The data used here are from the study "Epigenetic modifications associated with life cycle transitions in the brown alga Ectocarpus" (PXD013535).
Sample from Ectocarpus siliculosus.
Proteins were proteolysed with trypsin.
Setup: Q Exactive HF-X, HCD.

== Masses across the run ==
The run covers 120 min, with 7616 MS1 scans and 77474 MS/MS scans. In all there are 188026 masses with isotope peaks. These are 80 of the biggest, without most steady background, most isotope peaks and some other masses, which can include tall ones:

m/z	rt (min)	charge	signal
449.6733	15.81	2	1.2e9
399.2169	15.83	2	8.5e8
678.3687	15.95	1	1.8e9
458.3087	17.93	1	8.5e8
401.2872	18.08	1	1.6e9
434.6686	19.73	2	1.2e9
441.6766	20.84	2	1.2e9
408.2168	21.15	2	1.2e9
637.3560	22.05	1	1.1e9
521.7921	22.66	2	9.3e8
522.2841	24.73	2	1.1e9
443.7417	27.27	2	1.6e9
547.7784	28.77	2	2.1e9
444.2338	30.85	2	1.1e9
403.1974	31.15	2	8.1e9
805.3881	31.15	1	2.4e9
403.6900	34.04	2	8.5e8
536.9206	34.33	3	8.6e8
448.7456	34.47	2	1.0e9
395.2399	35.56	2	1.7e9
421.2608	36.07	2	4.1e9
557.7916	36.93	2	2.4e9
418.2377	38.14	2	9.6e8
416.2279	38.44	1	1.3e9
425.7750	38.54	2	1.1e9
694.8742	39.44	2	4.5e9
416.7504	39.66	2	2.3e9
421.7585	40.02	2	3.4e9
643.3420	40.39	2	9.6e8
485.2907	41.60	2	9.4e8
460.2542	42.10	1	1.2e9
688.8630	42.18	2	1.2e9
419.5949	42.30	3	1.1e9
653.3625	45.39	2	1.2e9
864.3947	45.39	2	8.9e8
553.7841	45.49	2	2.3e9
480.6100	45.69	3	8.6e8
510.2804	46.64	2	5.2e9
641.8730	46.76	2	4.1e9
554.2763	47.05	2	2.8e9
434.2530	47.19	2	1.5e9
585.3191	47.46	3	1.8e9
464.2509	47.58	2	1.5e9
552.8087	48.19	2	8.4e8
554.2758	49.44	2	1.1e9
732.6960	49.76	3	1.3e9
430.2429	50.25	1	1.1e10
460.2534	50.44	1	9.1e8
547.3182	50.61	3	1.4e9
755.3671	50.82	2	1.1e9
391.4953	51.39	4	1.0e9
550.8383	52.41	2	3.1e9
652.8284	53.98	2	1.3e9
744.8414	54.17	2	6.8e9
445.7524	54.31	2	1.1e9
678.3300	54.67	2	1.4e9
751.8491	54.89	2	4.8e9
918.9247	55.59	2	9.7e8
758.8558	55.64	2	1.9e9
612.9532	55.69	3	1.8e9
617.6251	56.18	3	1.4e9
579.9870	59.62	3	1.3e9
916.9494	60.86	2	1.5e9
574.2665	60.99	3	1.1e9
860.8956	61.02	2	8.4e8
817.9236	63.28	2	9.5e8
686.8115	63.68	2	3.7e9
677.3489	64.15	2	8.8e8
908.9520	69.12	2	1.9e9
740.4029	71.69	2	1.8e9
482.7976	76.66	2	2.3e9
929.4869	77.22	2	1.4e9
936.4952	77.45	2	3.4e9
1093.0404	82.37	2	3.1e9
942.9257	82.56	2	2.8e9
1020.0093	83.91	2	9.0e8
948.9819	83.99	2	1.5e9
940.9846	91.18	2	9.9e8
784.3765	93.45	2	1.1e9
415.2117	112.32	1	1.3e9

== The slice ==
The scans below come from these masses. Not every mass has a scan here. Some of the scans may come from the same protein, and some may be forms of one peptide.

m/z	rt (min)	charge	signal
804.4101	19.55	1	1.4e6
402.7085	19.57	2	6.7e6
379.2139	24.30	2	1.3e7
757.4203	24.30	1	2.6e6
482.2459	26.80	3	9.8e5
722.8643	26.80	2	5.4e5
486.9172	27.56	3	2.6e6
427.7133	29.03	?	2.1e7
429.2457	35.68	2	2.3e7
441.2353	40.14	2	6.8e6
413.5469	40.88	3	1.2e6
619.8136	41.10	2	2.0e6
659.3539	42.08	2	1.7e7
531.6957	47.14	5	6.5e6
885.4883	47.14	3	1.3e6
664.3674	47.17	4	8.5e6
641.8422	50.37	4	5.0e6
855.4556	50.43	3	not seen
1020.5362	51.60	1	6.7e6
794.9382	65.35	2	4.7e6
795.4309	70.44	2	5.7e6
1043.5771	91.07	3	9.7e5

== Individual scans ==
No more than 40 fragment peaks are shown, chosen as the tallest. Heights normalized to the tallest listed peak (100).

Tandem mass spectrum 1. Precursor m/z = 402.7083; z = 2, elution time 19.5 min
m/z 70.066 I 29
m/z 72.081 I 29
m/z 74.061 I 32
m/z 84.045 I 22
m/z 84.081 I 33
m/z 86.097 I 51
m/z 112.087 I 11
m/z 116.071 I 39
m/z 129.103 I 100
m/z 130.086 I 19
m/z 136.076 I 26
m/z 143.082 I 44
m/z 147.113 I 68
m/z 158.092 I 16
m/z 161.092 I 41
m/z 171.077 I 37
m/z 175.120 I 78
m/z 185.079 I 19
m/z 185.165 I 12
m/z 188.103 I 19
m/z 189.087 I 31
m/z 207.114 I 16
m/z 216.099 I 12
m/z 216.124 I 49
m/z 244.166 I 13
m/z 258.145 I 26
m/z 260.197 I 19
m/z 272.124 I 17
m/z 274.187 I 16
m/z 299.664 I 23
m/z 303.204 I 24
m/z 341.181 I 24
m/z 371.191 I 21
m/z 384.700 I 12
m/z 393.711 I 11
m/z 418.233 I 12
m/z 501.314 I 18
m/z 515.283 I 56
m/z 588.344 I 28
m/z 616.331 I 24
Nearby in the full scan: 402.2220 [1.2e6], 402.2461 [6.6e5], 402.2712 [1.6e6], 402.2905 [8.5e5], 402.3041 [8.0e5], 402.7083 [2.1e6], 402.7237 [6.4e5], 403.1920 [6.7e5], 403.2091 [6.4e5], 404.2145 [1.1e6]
Peak annotations: 147.113 -> y1, 303.204 -> y3, 418.233 -> y4, 515.283 -> y5, 258.145 -> y5^2, 616.331 -> y6, 189.087 -> b2, 129.103 -> y1-H2O, 130.086 -> y1-NH3, 299.664 -> y6-H2O^2, 171.077 -> b2-H2O, 272.124 -> b3-H2O, 161.092 -> a2, 70.066 -> immonium P, 72.081 -> immonium V, 74.061 -> immonium T, 84.081 -> immonium K-NH3
Leading candidate: STTPDGVK [high]
Source protein: Glucose-methanol-choline oxidoreductase N-terminal domain-containing protein (Esi_0003_0214, D7FW40)

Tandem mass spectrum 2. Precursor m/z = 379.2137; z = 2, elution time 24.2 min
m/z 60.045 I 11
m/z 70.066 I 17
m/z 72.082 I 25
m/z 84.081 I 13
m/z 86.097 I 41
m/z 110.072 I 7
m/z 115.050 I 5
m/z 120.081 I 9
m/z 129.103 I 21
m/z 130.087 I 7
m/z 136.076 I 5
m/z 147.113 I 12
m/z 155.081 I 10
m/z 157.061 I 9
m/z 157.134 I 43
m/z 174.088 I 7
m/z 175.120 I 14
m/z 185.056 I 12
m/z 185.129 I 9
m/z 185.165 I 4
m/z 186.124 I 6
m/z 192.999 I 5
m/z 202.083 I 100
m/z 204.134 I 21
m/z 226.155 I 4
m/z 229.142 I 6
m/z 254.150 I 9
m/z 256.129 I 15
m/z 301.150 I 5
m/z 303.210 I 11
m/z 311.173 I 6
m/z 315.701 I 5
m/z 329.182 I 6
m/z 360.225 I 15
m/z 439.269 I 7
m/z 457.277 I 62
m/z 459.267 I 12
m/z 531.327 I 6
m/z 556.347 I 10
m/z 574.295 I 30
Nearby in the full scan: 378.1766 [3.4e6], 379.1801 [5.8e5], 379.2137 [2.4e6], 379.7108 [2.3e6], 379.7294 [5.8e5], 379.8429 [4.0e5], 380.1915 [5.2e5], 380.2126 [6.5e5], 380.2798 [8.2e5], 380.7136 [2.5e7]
Peak annotations: 147.113 -> y1, 204.134 -> y2, 360.225 -> y4, 457.277 -> y5, 229.142 -> y5^2, 556.347 -> y6, 202.083 -> b2, 301.150 -> b3, 129.103 -> y1-H2O, 130.087 -> y1-NH3, 186.124 -> y2-H2O, 185.056 -> b2-NH3, 60.045 -> a1, 174.088 -> a2, 155.081 -> internal-PG, 254.150 -> internal-VPG, 311.173 -> internal-NVP, 70.066 -> immonium P, 72.082 -> immonium V, 84.081 -> immonium K-NH3
Leading candidate: SNVPGVGK [high]
Source protein: Glucose-methanol-choline oxidoreductase N-terminal domain-containing protein (Esi_0003_0214, D7FW40)

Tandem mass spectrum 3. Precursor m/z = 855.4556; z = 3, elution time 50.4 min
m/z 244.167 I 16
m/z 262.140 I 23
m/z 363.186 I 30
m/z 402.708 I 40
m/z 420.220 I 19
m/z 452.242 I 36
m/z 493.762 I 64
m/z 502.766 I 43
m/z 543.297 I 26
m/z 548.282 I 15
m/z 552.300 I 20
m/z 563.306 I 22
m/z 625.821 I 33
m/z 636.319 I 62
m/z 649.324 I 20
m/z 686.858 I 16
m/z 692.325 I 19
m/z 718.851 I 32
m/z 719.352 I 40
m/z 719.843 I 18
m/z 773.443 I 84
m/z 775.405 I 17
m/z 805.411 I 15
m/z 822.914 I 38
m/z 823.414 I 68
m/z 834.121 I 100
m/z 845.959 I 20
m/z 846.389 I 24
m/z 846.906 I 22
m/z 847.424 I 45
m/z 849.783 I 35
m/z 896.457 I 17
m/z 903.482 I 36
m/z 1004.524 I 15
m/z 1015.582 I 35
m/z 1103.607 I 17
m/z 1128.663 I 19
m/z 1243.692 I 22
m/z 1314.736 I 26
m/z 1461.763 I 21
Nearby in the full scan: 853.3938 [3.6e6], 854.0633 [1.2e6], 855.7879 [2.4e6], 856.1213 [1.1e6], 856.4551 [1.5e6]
Peak annotations: 262.140 -> y2, 363.186 -> y3, 563.306 -> y5, 773.443 -> y7, 1015.582 -> y9, 1128.663 -> y10, 1243.692 -> y11, 1314.736 -> y12, 1461.763 -> y13, 636.319 -> b5, 402.708 -> b7^2, 903.482 -> b8, 452.242 -> b8^2, 1004.524 -> b9, 502.766 -> b9^2, 1103.607 -> b10, 552.300 -> b10^2, 625.821 -> b11^2, 718.851 -> b13^2, 775.405 -> b14^2, 896.457 -> b16^2, 493.762 -> b9-H2O^2, 543.297 -> b10-H2O^2, 823.414 -> b15-H2O^2, 834.121 -> prec-CH4SO^3, 849.783 -> prec-NH3^3, 719.352 -> b13^2+i
Leading candidate: NLRDHPAVTVM(+15.99)ADINKPISITDK [high]
Source protein: Glucose-methanol-choline oxidoreductase N-terminal domain-containing protein (Esi_0003_0214, D7FW40)

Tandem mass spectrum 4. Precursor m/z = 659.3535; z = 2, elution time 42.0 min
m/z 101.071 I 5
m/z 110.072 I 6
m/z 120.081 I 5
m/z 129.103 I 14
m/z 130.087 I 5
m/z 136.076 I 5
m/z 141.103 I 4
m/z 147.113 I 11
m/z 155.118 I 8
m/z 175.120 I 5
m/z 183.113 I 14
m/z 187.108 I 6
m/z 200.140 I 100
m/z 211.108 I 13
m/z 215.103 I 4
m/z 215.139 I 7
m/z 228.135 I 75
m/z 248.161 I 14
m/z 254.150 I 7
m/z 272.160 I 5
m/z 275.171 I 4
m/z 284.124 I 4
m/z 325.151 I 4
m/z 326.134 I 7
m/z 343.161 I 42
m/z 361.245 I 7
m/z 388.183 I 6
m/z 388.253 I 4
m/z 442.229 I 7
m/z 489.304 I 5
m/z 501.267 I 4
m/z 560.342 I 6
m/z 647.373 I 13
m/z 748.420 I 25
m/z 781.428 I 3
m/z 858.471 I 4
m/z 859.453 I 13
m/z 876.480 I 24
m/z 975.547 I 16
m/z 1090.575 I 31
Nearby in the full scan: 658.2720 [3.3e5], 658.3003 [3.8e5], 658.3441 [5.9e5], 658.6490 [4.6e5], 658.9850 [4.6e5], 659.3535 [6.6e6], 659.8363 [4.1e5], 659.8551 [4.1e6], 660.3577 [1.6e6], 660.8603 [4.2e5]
Peak annotations: 147.113 -> y1, 248.161 -> y2, 361.245 -> y3, 489.304 -> y4, 560.342 -> y5, 647.373 -> y6, 748.420 -> y7, 876.480 -> y8, 975.547 -> y9, 1090.575 -> y10, 228.135 -> b2, 343.161 -> b3, 442.229 -> b4, 129.103 -> y1-H2O, 130.087 -> y1-NH3, 858.471 -> y8-H2O, 859.453 -> y8-NH3, 211.108 -> b2-NH3, 325.151 -> b3-H2O, 326.134 -> b3-NH3, 200.140 -> a2, 187.108 -> internal-DV-CO, 215.103 -> internal-DV, 215.139 -> internal-IT, 388.183 -> internal-QTSA, 101.071 -> immonium Q
Leading candidate: NLDVQTSAQITK [high]
Source protein: Glucose-methanol-choline oxidoreductase N-terminal domain-containing protein (Esi_0003_0214, D7FW40)

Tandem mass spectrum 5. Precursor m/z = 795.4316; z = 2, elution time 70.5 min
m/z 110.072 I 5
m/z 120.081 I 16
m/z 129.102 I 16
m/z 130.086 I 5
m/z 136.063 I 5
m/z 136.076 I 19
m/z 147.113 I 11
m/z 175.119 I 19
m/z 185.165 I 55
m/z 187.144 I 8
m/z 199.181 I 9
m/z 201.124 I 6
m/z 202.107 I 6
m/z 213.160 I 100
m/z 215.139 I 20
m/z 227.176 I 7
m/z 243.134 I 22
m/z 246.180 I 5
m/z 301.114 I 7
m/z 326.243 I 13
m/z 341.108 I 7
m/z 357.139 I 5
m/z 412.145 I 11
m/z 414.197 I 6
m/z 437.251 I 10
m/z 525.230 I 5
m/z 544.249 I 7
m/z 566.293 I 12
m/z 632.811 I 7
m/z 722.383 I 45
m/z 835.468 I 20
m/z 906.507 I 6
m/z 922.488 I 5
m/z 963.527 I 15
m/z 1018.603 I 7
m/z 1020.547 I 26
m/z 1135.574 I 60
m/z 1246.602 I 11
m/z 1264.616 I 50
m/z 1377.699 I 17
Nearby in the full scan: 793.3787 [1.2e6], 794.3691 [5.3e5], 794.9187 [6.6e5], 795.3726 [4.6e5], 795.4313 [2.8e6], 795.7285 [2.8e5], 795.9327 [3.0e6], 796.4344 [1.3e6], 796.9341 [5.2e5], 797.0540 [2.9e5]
Peak annotations: 175.119 -> y1, 437.251 -> y3, 566.293 -> y4, 722.383 -> y6, 835.468 -> y7, 906.507 -> y8, 963.527 -> y9, 1020.547 -> y10, 1135.574 -> y11, 1264.616 -> y12, 632.811 -> y12^2, 1377.699 -> y13, 213.160 -> b2, 326.243 -> b3, 1246.602 -> y12-H2O, 185.165 -> a2, 199.181 -> internal-LI-CO, 215.139 -> internal-IE-CO, 227.176 -> internal-LI, 243.134 -> internal-IE, 301.114 -> internal-N(+0.98)GGA, 136.076 -> immonium Y
Leading candidate: VLIEN(+0.98)GGAIGVEYVR [high]
Source protein: Glucose-methanol-choline oxidoreductase N-terminal domain-containing protein (Esi_0003_0214, D7FW40)

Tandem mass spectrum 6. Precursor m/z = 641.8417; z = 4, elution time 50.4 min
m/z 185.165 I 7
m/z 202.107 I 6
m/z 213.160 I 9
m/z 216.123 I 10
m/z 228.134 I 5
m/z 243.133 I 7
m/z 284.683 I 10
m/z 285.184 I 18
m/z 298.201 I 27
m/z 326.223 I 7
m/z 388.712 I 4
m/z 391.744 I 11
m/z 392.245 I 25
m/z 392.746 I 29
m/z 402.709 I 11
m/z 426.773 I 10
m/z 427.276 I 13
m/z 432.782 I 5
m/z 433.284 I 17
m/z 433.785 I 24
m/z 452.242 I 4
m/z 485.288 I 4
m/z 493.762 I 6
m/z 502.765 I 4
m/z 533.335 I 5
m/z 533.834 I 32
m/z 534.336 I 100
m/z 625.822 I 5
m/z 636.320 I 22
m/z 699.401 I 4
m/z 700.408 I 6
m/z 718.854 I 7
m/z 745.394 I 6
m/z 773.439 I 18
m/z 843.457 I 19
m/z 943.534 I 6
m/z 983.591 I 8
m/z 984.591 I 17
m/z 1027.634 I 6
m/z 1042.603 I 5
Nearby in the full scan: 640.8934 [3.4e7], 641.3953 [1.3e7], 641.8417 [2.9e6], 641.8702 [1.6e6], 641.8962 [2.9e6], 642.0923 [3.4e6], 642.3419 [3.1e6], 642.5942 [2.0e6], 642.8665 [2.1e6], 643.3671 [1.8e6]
The same neutral mass as scan 3, in a different charge state and at about the same time. Shared peaks include scan 3's b5, b7^2, b8^2, b9^2, b11^2, b13^2 and y7.
Peak annotations: 773.439 -> y7, 228.134 -> b2, 636.320 -> b5, 402.709 -> b7^2, 452.242 -> b8^2, 502.765 -> b9^2, 625.822 -> b11^2, 718.854 -> b13^2, 493.762 -> b9-H2O^2
Leading candidate: NLRDHPAVTVM(+15.99)ADINKPISITDK [fairly high]
Source protein: Glucose-methanol-choline oxidoreductase N-terminal domain-containing protein (Esi_0003_0214, D7FW40)

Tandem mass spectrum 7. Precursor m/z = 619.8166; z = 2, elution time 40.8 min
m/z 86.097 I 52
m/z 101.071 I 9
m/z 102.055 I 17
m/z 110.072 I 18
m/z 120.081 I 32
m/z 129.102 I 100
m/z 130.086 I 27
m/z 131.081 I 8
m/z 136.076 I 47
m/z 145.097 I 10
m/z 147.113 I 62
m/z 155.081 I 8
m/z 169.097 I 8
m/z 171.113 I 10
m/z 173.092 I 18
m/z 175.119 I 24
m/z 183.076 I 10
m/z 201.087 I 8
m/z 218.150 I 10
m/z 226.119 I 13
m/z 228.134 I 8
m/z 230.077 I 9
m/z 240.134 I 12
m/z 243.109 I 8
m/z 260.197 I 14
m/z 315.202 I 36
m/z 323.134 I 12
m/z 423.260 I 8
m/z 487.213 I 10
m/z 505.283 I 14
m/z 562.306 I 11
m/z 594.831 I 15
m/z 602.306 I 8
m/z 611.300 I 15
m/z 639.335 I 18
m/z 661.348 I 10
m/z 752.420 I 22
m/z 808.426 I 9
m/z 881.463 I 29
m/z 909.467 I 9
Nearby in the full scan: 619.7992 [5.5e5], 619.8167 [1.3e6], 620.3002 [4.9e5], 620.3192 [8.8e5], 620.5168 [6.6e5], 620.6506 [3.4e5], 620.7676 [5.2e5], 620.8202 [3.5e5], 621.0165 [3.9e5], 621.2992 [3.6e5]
Peak annotations: 147.113 -> y1, 260.197 -> y2, 423.260 -> y3, 639.335 -> y5, 752.420 -> y6, 881.463 -> y7, 505.283 -> y8^2, 562.306 -> y9^2, 230.077 -> b2, 487.213 -> b4, 129.102 -> y1-H2O, 130.086 -> y1-NH3, 611.300 -> prec-NH3^2, 86.097 -> immonium L/I, 102.055 -> immonium E, 136.076 -> immonium Y
Leading candidate: DNKEISEYIK [high]
Source protein: Glucose-methanol-choline oxidoreductase N-terminal domain-containing protein (Esi_0003_0214, D7FW40)

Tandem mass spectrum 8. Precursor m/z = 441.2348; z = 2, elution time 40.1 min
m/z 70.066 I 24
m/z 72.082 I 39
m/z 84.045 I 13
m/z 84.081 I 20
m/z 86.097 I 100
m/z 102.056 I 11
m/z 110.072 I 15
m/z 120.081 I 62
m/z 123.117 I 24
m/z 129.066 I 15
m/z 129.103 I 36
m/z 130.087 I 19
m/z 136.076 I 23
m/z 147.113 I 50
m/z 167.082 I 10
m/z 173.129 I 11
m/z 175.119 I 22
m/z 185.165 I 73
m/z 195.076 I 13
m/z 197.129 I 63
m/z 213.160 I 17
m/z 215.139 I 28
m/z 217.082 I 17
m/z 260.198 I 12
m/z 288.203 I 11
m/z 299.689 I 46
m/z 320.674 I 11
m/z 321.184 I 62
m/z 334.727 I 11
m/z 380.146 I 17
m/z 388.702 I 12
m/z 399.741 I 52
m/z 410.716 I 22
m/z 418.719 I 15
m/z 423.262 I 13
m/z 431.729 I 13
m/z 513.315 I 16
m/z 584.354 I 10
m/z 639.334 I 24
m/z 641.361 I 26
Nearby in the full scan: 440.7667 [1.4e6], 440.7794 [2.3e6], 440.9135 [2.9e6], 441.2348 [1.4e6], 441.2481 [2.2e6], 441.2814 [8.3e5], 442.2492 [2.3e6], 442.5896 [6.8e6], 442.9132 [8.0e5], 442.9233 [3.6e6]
Compared with scan 7, this peptide measures about 357.16 Da lighter. Recurring here: that scan's y1, y2, y3 and y5.
Peak annotations: 147.113 -> y1, 260.198 -> y2, 423.262 -> y3, 639.334 -> y5, 129.103 -> y1-H2O, 130.087 -> y1-NH3, 102.056 -> a1, 215.139 -> a2, 380.146 -> internal-SEY, 84.045 -> immonium E-H2O, 84.081 -> immonium K-NH3, 86.097 -> immonium L/I, 136.076 -> immonium Y
Leading candidate: EISEYIK [medium]
Source protein: Glucose-methanol-choline oxidoreductase N-terminal domain-containing protein (Esi_0003_0214, D7FW40), if the peptide is right

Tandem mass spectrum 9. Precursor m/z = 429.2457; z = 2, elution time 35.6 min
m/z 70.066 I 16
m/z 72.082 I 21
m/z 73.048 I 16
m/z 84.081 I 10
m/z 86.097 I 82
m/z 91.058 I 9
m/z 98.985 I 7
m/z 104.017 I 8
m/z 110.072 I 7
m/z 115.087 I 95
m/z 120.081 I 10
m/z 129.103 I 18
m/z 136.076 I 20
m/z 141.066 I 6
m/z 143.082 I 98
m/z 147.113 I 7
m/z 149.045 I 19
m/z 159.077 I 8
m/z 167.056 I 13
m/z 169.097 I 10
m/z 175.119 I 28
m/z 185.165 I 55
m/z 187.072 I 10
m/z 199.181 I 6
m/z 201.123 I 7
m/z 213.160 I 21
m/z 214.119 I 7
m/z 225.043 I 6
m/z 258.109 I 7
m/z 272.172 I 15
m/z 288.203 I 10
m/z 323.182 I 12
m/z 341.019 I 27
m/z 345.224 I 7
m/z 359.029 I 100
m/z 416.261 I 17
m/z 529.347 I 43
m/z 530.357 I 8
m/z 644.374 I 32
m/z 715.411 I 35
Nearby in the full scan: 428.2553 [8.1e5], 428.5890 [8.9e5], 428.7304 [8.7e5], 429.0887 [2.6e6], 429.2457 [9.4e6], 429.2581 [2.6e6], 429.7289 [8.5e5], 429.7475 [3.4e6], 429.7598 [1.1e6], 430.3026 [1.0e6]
Peak annotations: 175.119 -> y1, 288.203 -> y2, 416.261 -> y3, 529.347 -> y4, 644.374 -> y5, 715.411 -> y6, 143.082 -> b2, 214.119 -> b3, 115.087 -> a2, 159.077 -> internal-AD-CO, 187.072 -> internal-AD, 258.109 -> internal-AAD, 86.097 -> immonium L/I
Leading candidate: AAADLQLR [high]
Source protein: Glucose-methanol-choline oxidoreductase N-terminal domain-containing protein (Esi_0003_0214, D7FW40)

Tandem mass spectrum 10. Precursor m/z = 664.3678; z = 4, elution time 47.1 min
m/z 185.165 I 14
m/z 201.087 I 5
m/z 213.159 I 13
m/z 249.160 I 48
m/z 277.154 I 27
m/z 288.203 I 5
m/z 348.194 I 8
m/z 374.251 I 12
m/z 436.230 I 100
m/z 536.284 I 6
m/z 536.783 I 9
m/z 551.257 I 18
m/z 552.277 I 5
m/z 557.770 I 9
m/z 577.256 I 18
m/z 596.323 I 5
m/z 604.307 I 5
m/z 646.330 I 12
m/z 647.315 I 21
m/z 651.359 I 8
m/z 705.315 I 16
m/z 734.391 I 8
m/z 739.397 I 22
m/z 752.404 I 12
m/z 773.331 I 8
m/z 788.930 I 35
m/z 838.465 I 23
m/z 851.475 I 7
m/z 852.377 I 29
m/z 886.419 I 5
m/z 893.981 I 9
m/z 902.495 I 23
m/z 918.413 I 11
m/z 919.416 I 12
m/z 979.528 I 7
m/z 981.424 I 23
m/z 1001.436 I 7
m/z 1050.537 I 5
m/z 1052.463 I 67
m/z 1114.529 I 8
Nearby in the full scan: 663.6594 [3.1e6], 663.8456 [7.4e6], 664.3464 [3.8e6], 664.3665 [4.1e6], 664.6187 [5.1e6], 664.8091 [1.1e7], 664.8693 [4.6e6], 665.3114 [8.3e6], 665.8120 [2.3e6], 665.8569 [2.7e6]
Peak annotations: 288.203 -> y2, 739.397 -> y13^2, 788.930 -> y14^2, 838.465 -> y15^2, 902.495 -> y16^2, 651.359 -> b7, 752.404 -> b8, 851.475 -> b9, 979.528 -> b10, 893.981 -> y16-NH3^2, 734.391 -> b8-H2O
Leading candidate: GRPPSGVTVQVVGIRPQSEGHVELR [fairly high]
Source protein: Glucose-methanol-choline oxidoreductase N-terminal domain-containing protein (Esi_0003_0214, D7FW40)
Another precursor seems to contribute: YLAEFQSAEDR (2+, m/z 664.81): 277.154 -> b2, 348.194 -> b3, 577.256 -> y5, 705.315 -> y6, 981.424 -> y8, 1052.463 -> y9

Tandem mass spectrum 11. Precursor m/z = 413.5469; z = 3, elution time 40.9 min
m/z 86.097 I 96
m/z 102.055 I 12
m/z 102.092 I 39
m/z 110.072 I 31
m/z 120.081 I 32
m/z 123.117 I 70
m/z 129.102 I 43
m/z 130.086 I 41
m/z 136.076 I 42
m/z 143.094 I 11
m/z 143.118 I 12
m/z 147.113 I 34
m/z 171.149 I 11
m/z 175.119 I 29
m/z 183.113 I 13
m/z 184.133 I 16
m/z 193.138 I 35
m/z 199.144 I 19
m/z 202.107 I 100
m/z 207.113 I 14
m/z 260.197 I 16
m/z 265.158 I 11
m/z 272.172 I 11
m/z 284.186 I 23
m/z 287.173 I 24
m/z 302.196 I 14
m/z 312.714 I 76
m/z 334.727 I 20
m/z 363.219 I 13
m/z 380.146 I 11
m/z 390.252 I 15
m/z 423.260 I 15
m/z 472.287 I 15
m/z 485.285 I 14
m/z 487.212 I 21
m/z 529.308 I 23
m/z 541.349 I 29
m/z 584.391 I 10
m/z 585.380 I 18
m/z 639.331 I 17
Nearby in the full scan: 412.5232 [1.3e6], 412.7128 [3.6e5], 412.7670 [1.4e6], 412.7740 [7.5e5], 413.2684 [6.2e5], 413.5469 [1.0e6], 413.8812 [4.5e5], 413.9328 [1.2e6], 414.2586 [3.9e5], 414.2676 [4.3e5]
Same neutral mass as scan 7, in a different charge state and at about the same time. Recurring here: that scan's b4, y1, y2, y3 and y5.
Peak annotations: 147.113 -> y1, 260.197 -> y2, 423.260 -> y3, 639.331 -> y5, 487.212 -> b4, 129.102 -> y1-H2O, 130.086 -> y1-NH3, 380.146 -> internal-SEY, 86.097 -> immonium L/I, 102.055 -> immonium E, 136.076 -> immonium Y
Leading candidate: DNKEISEYIK [high]
Source protein: Glucose-methanol-choline oxidoreductase N-terminal domain-containing protein (Esi_0003_0214, D7FW40)

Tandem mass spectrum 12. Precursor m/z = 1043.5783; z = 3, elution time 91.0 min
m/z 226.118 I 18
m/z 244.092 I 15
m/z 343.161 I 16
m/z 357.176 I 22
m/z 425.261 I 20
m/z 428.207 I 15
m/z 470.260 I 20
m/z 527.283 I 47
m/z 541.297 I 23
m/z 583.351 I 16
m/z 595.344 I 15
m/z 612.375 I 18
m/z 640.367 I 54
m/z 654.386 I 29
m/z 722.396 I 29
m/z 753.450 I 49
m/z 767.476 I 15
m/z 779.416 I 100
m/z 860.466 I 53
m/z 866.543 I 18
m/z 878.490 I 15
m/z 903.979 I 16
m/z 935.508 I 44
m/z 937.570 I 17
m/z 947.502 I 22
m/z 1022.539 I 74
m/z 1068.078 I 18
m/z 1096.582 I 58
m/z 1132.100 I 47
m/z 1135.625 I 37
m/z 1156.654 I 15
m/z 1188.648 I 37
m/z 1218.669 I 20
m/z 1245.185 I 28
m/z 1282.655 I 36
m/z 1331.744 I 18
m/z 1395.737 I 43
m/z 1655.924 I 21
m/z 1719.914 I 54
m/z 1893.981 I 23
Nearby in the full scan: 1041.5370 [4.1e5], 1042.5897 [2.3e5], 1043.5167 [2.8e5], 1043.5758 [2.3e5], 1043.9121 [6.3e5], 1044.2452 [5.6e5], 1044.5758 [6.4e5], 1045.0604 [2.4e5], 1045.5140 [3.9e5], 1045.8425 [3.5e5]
Peak annotations: 425.261 -> y3, 722.396 -> y6, 779.416 -> y7, 878.490 -> y8, 935.508 -> y9, 1022.539 -> y10, 1135.625 -> y11, 1282.655 -> y12, 1395.737 -> y13, 1719.914 -> y16, 860.466 -> y16^2, 903.979 -> y17^2, 1893.981 -> y18, 947.502 -> y18^2, 1068.078 -> y21^2, 1096.582 -> y22^2, 1132.100 -> y23^2, 1188.648 -> y24^2, 1245.185 -> y25^2, 527.283 -> b6, 640.367 -> b7, 753.450 -> b8, 866.543 -> b9, 937.570 -> b10, 1218.669 -> y12-CH4SO, 1331.744 -> y13-CH4SO, 1655.924 -> y16-CH4SO, 612.375 -> a7, 226.118 -> internal-PQ, 244.092 -> internal-GGE, 343.161 -> internal-VGGE, 357.176 -> internal-GGEI
Leading candidate: LAVGGEILLAGGAISSPQVLM(+15.99)LSGVGPAEHLR [high]
Source protein: Glucose-methanol-choline oxidoreductase N-terminal domain-containing protein (Esi_0003_0214, D7FW40)

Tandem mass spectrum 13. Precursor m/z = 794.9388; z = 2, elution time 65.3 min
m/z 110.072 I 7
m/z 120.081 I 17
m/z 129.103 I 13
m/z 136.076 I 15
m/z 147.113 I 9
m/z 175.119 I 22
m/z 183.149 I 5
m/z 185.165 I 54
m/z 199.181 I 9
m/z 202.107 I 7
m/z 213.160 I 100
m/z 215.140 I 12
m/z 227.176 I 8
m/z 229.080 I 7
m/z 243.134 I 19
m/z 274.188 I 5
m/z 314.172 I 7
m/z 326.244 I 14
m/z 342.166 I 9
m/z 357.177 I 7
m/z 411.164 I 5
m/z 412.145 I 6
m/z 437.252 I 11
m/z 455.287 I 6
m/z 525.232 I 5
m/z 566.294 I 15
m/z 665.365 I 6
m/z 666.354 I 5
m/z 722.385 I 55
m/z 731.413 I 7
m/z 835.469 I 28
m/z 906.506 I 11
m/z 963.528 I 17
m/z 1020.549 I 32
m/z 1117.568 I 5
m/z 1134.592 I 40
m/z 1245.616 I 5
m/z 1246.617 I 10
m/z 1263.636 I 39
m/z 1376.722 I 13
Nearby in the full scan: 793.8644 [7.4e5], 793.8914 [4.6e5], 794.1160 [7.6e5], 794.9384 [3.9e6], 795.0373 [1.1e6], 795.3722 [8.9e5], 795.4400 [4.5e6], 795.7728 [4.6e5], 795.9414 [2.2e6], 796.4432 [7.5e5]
Against scan 5, this peptide measures about 0.99 Da lighter. The peaks in common include that scan's y1, y3, y4, y6, y7, y8, y9 and y10. Shifted by that mass: scan 5's y11 to 1134.592, y12 to 1263.636, y13 to 1376.722.
Peak annotations: 175.119 -> y1, 274.188 -> y2, 437.252 -> y3, 566.294 -> y4, 665.365 -> y5, 722.385 -> y6, 835.469 -> y7, 906.506 -> y8, 963.528 -> y9, 1020.549 -> y10, 1134.592 -> y11, 1263.636 -> y12, 1376.722 -> y13, 213.160 -> b2, 326.244 -> b3, 455.287 -> b4, 1117.568 -> y11-NH3, 1245.616 -> y12-H2O, 1246.617 -> y12-NH3, 666.354 -> b7-NH3, 185.165 -> a2, 199.181 -> internal-LI-CO, 215.140 -> internal-IE-CO, 227.176 -> internal-LI, 243.134 -> internal-IE, 357.177 -> internal-IEN, 136.076 -> immonium Y
Leading candidate: VLIENGGAIGVEYVR [high]
Source protein: Glucose-methanol-choline oxidoreductase N-terminal domain-containing protein (Esi_0003_0214, D7FW40)

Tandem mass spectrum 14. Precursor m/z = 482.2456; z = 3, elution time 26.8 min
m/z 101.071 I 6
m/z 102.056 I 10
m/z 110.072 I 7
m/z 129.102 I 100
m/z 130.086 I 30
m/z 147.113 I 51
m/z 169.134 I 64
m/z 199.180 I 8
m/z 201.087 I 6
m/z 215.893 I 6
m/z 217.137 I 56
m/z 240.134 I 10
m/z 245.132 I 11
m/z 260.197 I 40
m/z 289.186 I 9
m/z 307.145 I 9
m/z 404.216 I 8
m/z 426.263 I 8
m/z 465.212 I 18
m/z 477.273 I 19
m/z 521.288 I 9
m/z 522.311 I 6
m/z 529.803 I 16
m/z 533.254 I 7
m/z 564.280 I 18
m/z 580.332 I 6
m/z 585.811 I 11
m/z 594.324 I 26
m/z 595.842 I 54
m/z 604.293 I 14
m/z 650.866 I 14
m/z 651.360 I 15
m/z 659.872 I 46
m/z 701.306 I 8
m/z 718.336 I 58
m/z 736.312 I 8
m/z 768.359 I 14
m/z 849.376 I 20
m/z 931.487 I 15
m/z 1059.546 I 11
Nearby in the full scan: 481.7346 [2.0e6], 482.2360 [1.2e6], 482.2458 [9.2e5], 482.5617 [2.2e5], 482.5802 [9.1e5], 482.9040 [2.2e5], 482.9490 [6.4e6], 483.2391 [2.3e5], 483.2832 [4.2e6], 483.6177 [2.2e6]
Peak annotations: 147.113 -> y1, 307.145 -> y2, 465.212 -> y4, 564.280 -> y5, 768.359 -> b8, 129.102 -> y1-H2O, 130.086 -> y1-NH3, 110.072 -> immonium H
Leading candidate: STVHSANALVGTC(+57.02)K [fairly high]
Source protein: Glucose-methanol-choline oxidoreductase N-terminal domain-containing protein (Esi_0003_0214, D7FW40)
Another precursor seems to contribute: LMNAEDAAK (2+, m/z 481.73): 245.132 -> b2, 289.186 -> y3, 404.216 -> y4, 533.254 -> y5, 604.293 -> y6, 718.336 -> y7, 849.376 -> y8

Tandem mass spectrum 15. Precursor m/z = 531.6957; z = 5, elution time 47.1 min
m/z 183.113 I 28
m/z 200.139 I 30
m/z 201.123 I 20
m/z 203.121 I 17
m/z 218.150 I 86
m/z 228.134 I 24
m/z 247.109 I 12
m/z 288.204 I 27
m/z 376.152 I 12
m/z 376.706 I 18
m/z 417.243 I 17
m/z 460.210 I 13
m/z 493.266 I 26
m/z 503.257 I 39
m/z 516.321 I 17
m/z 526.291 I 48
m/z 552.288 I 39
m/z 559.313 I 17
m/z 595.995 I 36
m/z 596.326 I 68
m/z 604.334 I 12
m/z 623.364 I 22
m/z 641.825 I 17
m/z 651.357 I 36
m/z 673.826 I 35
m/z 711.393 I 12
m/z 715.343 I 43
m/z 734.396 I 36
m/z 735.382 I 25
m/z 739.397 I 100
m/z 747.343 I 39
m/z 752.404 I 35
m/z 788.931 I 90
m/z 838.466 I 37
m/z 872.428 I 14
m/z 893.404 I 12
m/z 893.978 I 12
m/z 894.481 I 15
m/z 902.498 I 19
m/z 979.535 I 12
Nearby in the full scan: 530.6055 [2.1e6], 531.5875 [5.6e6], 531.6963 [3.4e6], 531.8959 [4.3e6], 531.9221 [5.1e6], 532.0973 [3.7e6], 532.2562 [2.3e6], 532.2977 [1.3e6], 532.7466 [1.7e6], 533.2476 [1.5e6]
Same neutral mass as scan 10, in a different charge state and at about the same time. Shared peaks include that scan's b7, b8, b10, y2, y13^2, y14^2, y15^2 and y16^2.
Peak annotations: 288.204 -> y2, 417.243 -> y3, 516.321 -> y4, 739.397 -> y13^2, 493.266 -> y13^3, 788.931 -> y14^2, 526.291 -> y14^3, 838.466 -> y15^2, 559.313 -> y15^3, 902.498 -> y16^2, 552.288 -> b6, 651.357 -> b7, 752.404 -> b8, 376.706 -> b8^2, 979.535 -> b10, 893.978 -> y16-NH3^2, 734.396 -> b8-H2O, 735.382 -> b8-NH3, 623.364 -> a7, 183.113 -> internal-VT-H2O, 200.139 -> internal-VQ-CO, 201.123 -> internal-VT, 228.134 -> internal-VQ, 894.481 -> y16-NH3^2+i
Leading candidate: GRPPSGVTVQVVGIRPQSEGHVELR [fairly high]
Source protein: Glucose-methanol-choline oxidoreductase N-terminal domain-containing protein (Esi_0003_0214, D7FW40)

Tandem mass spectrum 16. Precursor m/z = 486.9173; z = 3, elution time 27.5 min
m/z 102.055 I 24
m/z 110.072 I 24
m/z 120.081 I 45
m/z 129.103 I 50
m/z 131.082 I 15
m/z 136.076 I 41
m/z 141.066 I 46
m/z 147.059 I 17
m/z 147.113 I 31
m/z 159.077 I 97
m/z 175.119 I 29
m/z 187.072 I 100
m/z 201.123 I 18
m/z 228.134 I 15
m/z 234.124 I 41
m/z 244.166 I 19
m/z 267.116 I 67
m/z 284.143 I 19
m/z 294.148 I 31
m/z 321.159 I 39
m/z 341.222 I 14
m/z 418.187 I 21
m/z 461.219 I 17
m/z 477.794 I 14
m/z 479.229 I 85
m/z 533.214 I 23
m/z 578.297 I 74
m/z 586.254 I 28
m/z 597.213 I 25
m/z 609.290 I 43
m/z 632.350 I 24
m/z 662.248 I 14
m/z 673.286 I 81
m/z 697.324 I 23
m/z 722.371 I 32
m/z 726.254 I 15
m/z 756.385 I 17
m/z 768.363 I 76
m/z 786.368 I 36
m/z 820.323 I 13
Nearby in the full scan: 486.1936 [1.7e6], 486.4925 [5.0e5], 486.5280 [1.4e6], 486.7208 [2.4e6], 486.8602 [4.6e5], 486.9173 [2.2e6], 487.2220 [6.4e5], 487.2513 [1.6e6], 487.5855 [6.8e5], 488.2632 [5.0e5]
Peak annotations: 147.113 -> y1, 321.159 -> y2, 479.229 -> y4, 578.297 -> y5, 697.324 -> b7, 768.363 -> b8, 129.103 -> y1-H2O, 461.219 -> y4-H2O, 110.072 -> immonium H
Leading candidate: STVHSANALVGTC(+71.04)K [low]
Source protein: Glucose-methanol-choline oxidoreductase N-terminal domain-containing protein (Esi_0003_0214, D7FW40), if the peptide is right

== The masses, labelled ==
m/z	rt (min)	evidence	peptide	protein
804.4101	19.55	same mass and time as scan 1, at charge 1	STTPDGVK	Glucose-methanol-choline oxidoreductase N-terminal domain-containing protein (D7FW40)
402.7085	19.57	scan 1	STTPDGVK	Glucose-methanol-choline oxidoreductase N-terminal domain-containing protein (D7FW40)
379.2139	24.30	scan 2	SNVPGVGK	Glucose-methanol-choline oxidoreductase N-terminal domain-containing protein (D7FW40)
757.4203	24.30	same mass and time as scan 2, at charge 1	SNVPGVGK	Glucose-methanol-choline oxidoreductase N-terminal domain-containing protein (D7FW40)
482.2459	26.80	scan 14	STVHSANALVGTC(+57.02)K	Glucose-methanol-choline oxidoreductase N-terminal domain-containing protein (D7FW40)
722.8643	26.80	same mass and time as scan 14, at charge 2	STVHSANALVGTC(+57.02)K	Glucose-methanol-choline oxidoreductase N-terminal domain-containing protein (D7FW40)
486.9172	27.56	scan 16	STVHSANALVGTC(+71.04)K (only a guess)	Glucose-methanol-choline oxidoreductase N-terminal domain-containing protein (D7FW40), if the peptide is right
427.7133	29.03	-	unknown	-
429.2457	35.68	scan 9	AAADLQLR	Glucose-methanol-choline oxidoreductase N-terminal domain-containing protein (D7FW40)
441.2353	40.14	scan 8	EISEYIK (uncertain)	Glucose-methanol-choline oxidoreductase N-terminal domain-containing protein (D7FW40), if the peptide is right
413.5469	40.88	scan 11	DNKEISEYIK	Glucose-methanol-choline oxidoreductase N-terminal domain-containing protein (D7FW40)
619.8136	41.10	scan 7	DNKEISEYIK	Glucose-methanol-choline oxidoreductase N-terminal domain-containing protein (D7FW40)
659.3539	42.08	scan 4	NLDVQTSAQITK	Glucose-methanol-choline oxidoreductase N-terminal domain-containing protein (D7FW40)
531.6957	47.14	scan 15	GRPPSGVTVQVVGIRPQSEGHVELR	Glucose-methanol-choline oxidoreductase N-terminal domain-containing protein (D7FW40)
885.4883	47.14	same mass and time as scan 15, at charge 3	GRPPSGVTVQVVGIRPQSEGHVELR	Glucose-methanol-choline oxidoreductase N-terminal domain-containing protein (D7FW40)
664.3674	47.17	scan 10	GRPPSGVTVQVVGIRPQSEGHVELR	Glucose-methanol-choline oxidoreductase N-terminal domain-containing protein (D7FW40)
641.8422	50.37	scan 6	NLRDHPAVTVM(+15.99)ADINKPISITDK	Glucose-methanol-choline oxidoreductase N-terminal domain-containing protein (D7FW40)
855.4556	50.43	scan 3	NLRDHPAVTVM(+15.99)ADINKPISITDK	Glucose-methanol-choline oxidoreductase N-terminal domain-containing protein (D7FW40)
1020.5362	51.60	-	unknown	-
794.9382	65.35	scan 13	VLIENGGAIGVEYVR	Glucose-methanol-choline oxidoreductase N-terminal domain-containing protein (D7FW40)
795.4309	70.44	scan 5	VLIEN(+0.98)GGAIGVEYVR	Glucose-methanol-choline oxidoreductase N-terminal domain-containing protein (D7FW40)
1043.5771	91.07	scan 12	LAVGGEILLAGGAISSPQVLM(+15.99)LSGVGPAEHLR	Glucose-methanol-choline oxidoreductase N-terminal domain-containing protein (D7FW40)

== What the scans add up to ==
- Scans 1, 2, 3, 4, 5, 6, 7, 9, 10, 11, 12, 13, 14 and 15: 10 peptides of Glucose-methanol-choline oxidoreductase N-terminal domain-containing protein (Esi_0003_0214, D7FW40). These scans cover residues 266-292, 301-332, 340-370, 413-420, 426-433, 442-466 and 519-542 of its 598 residues. Scans 8 and 16 may belong here too.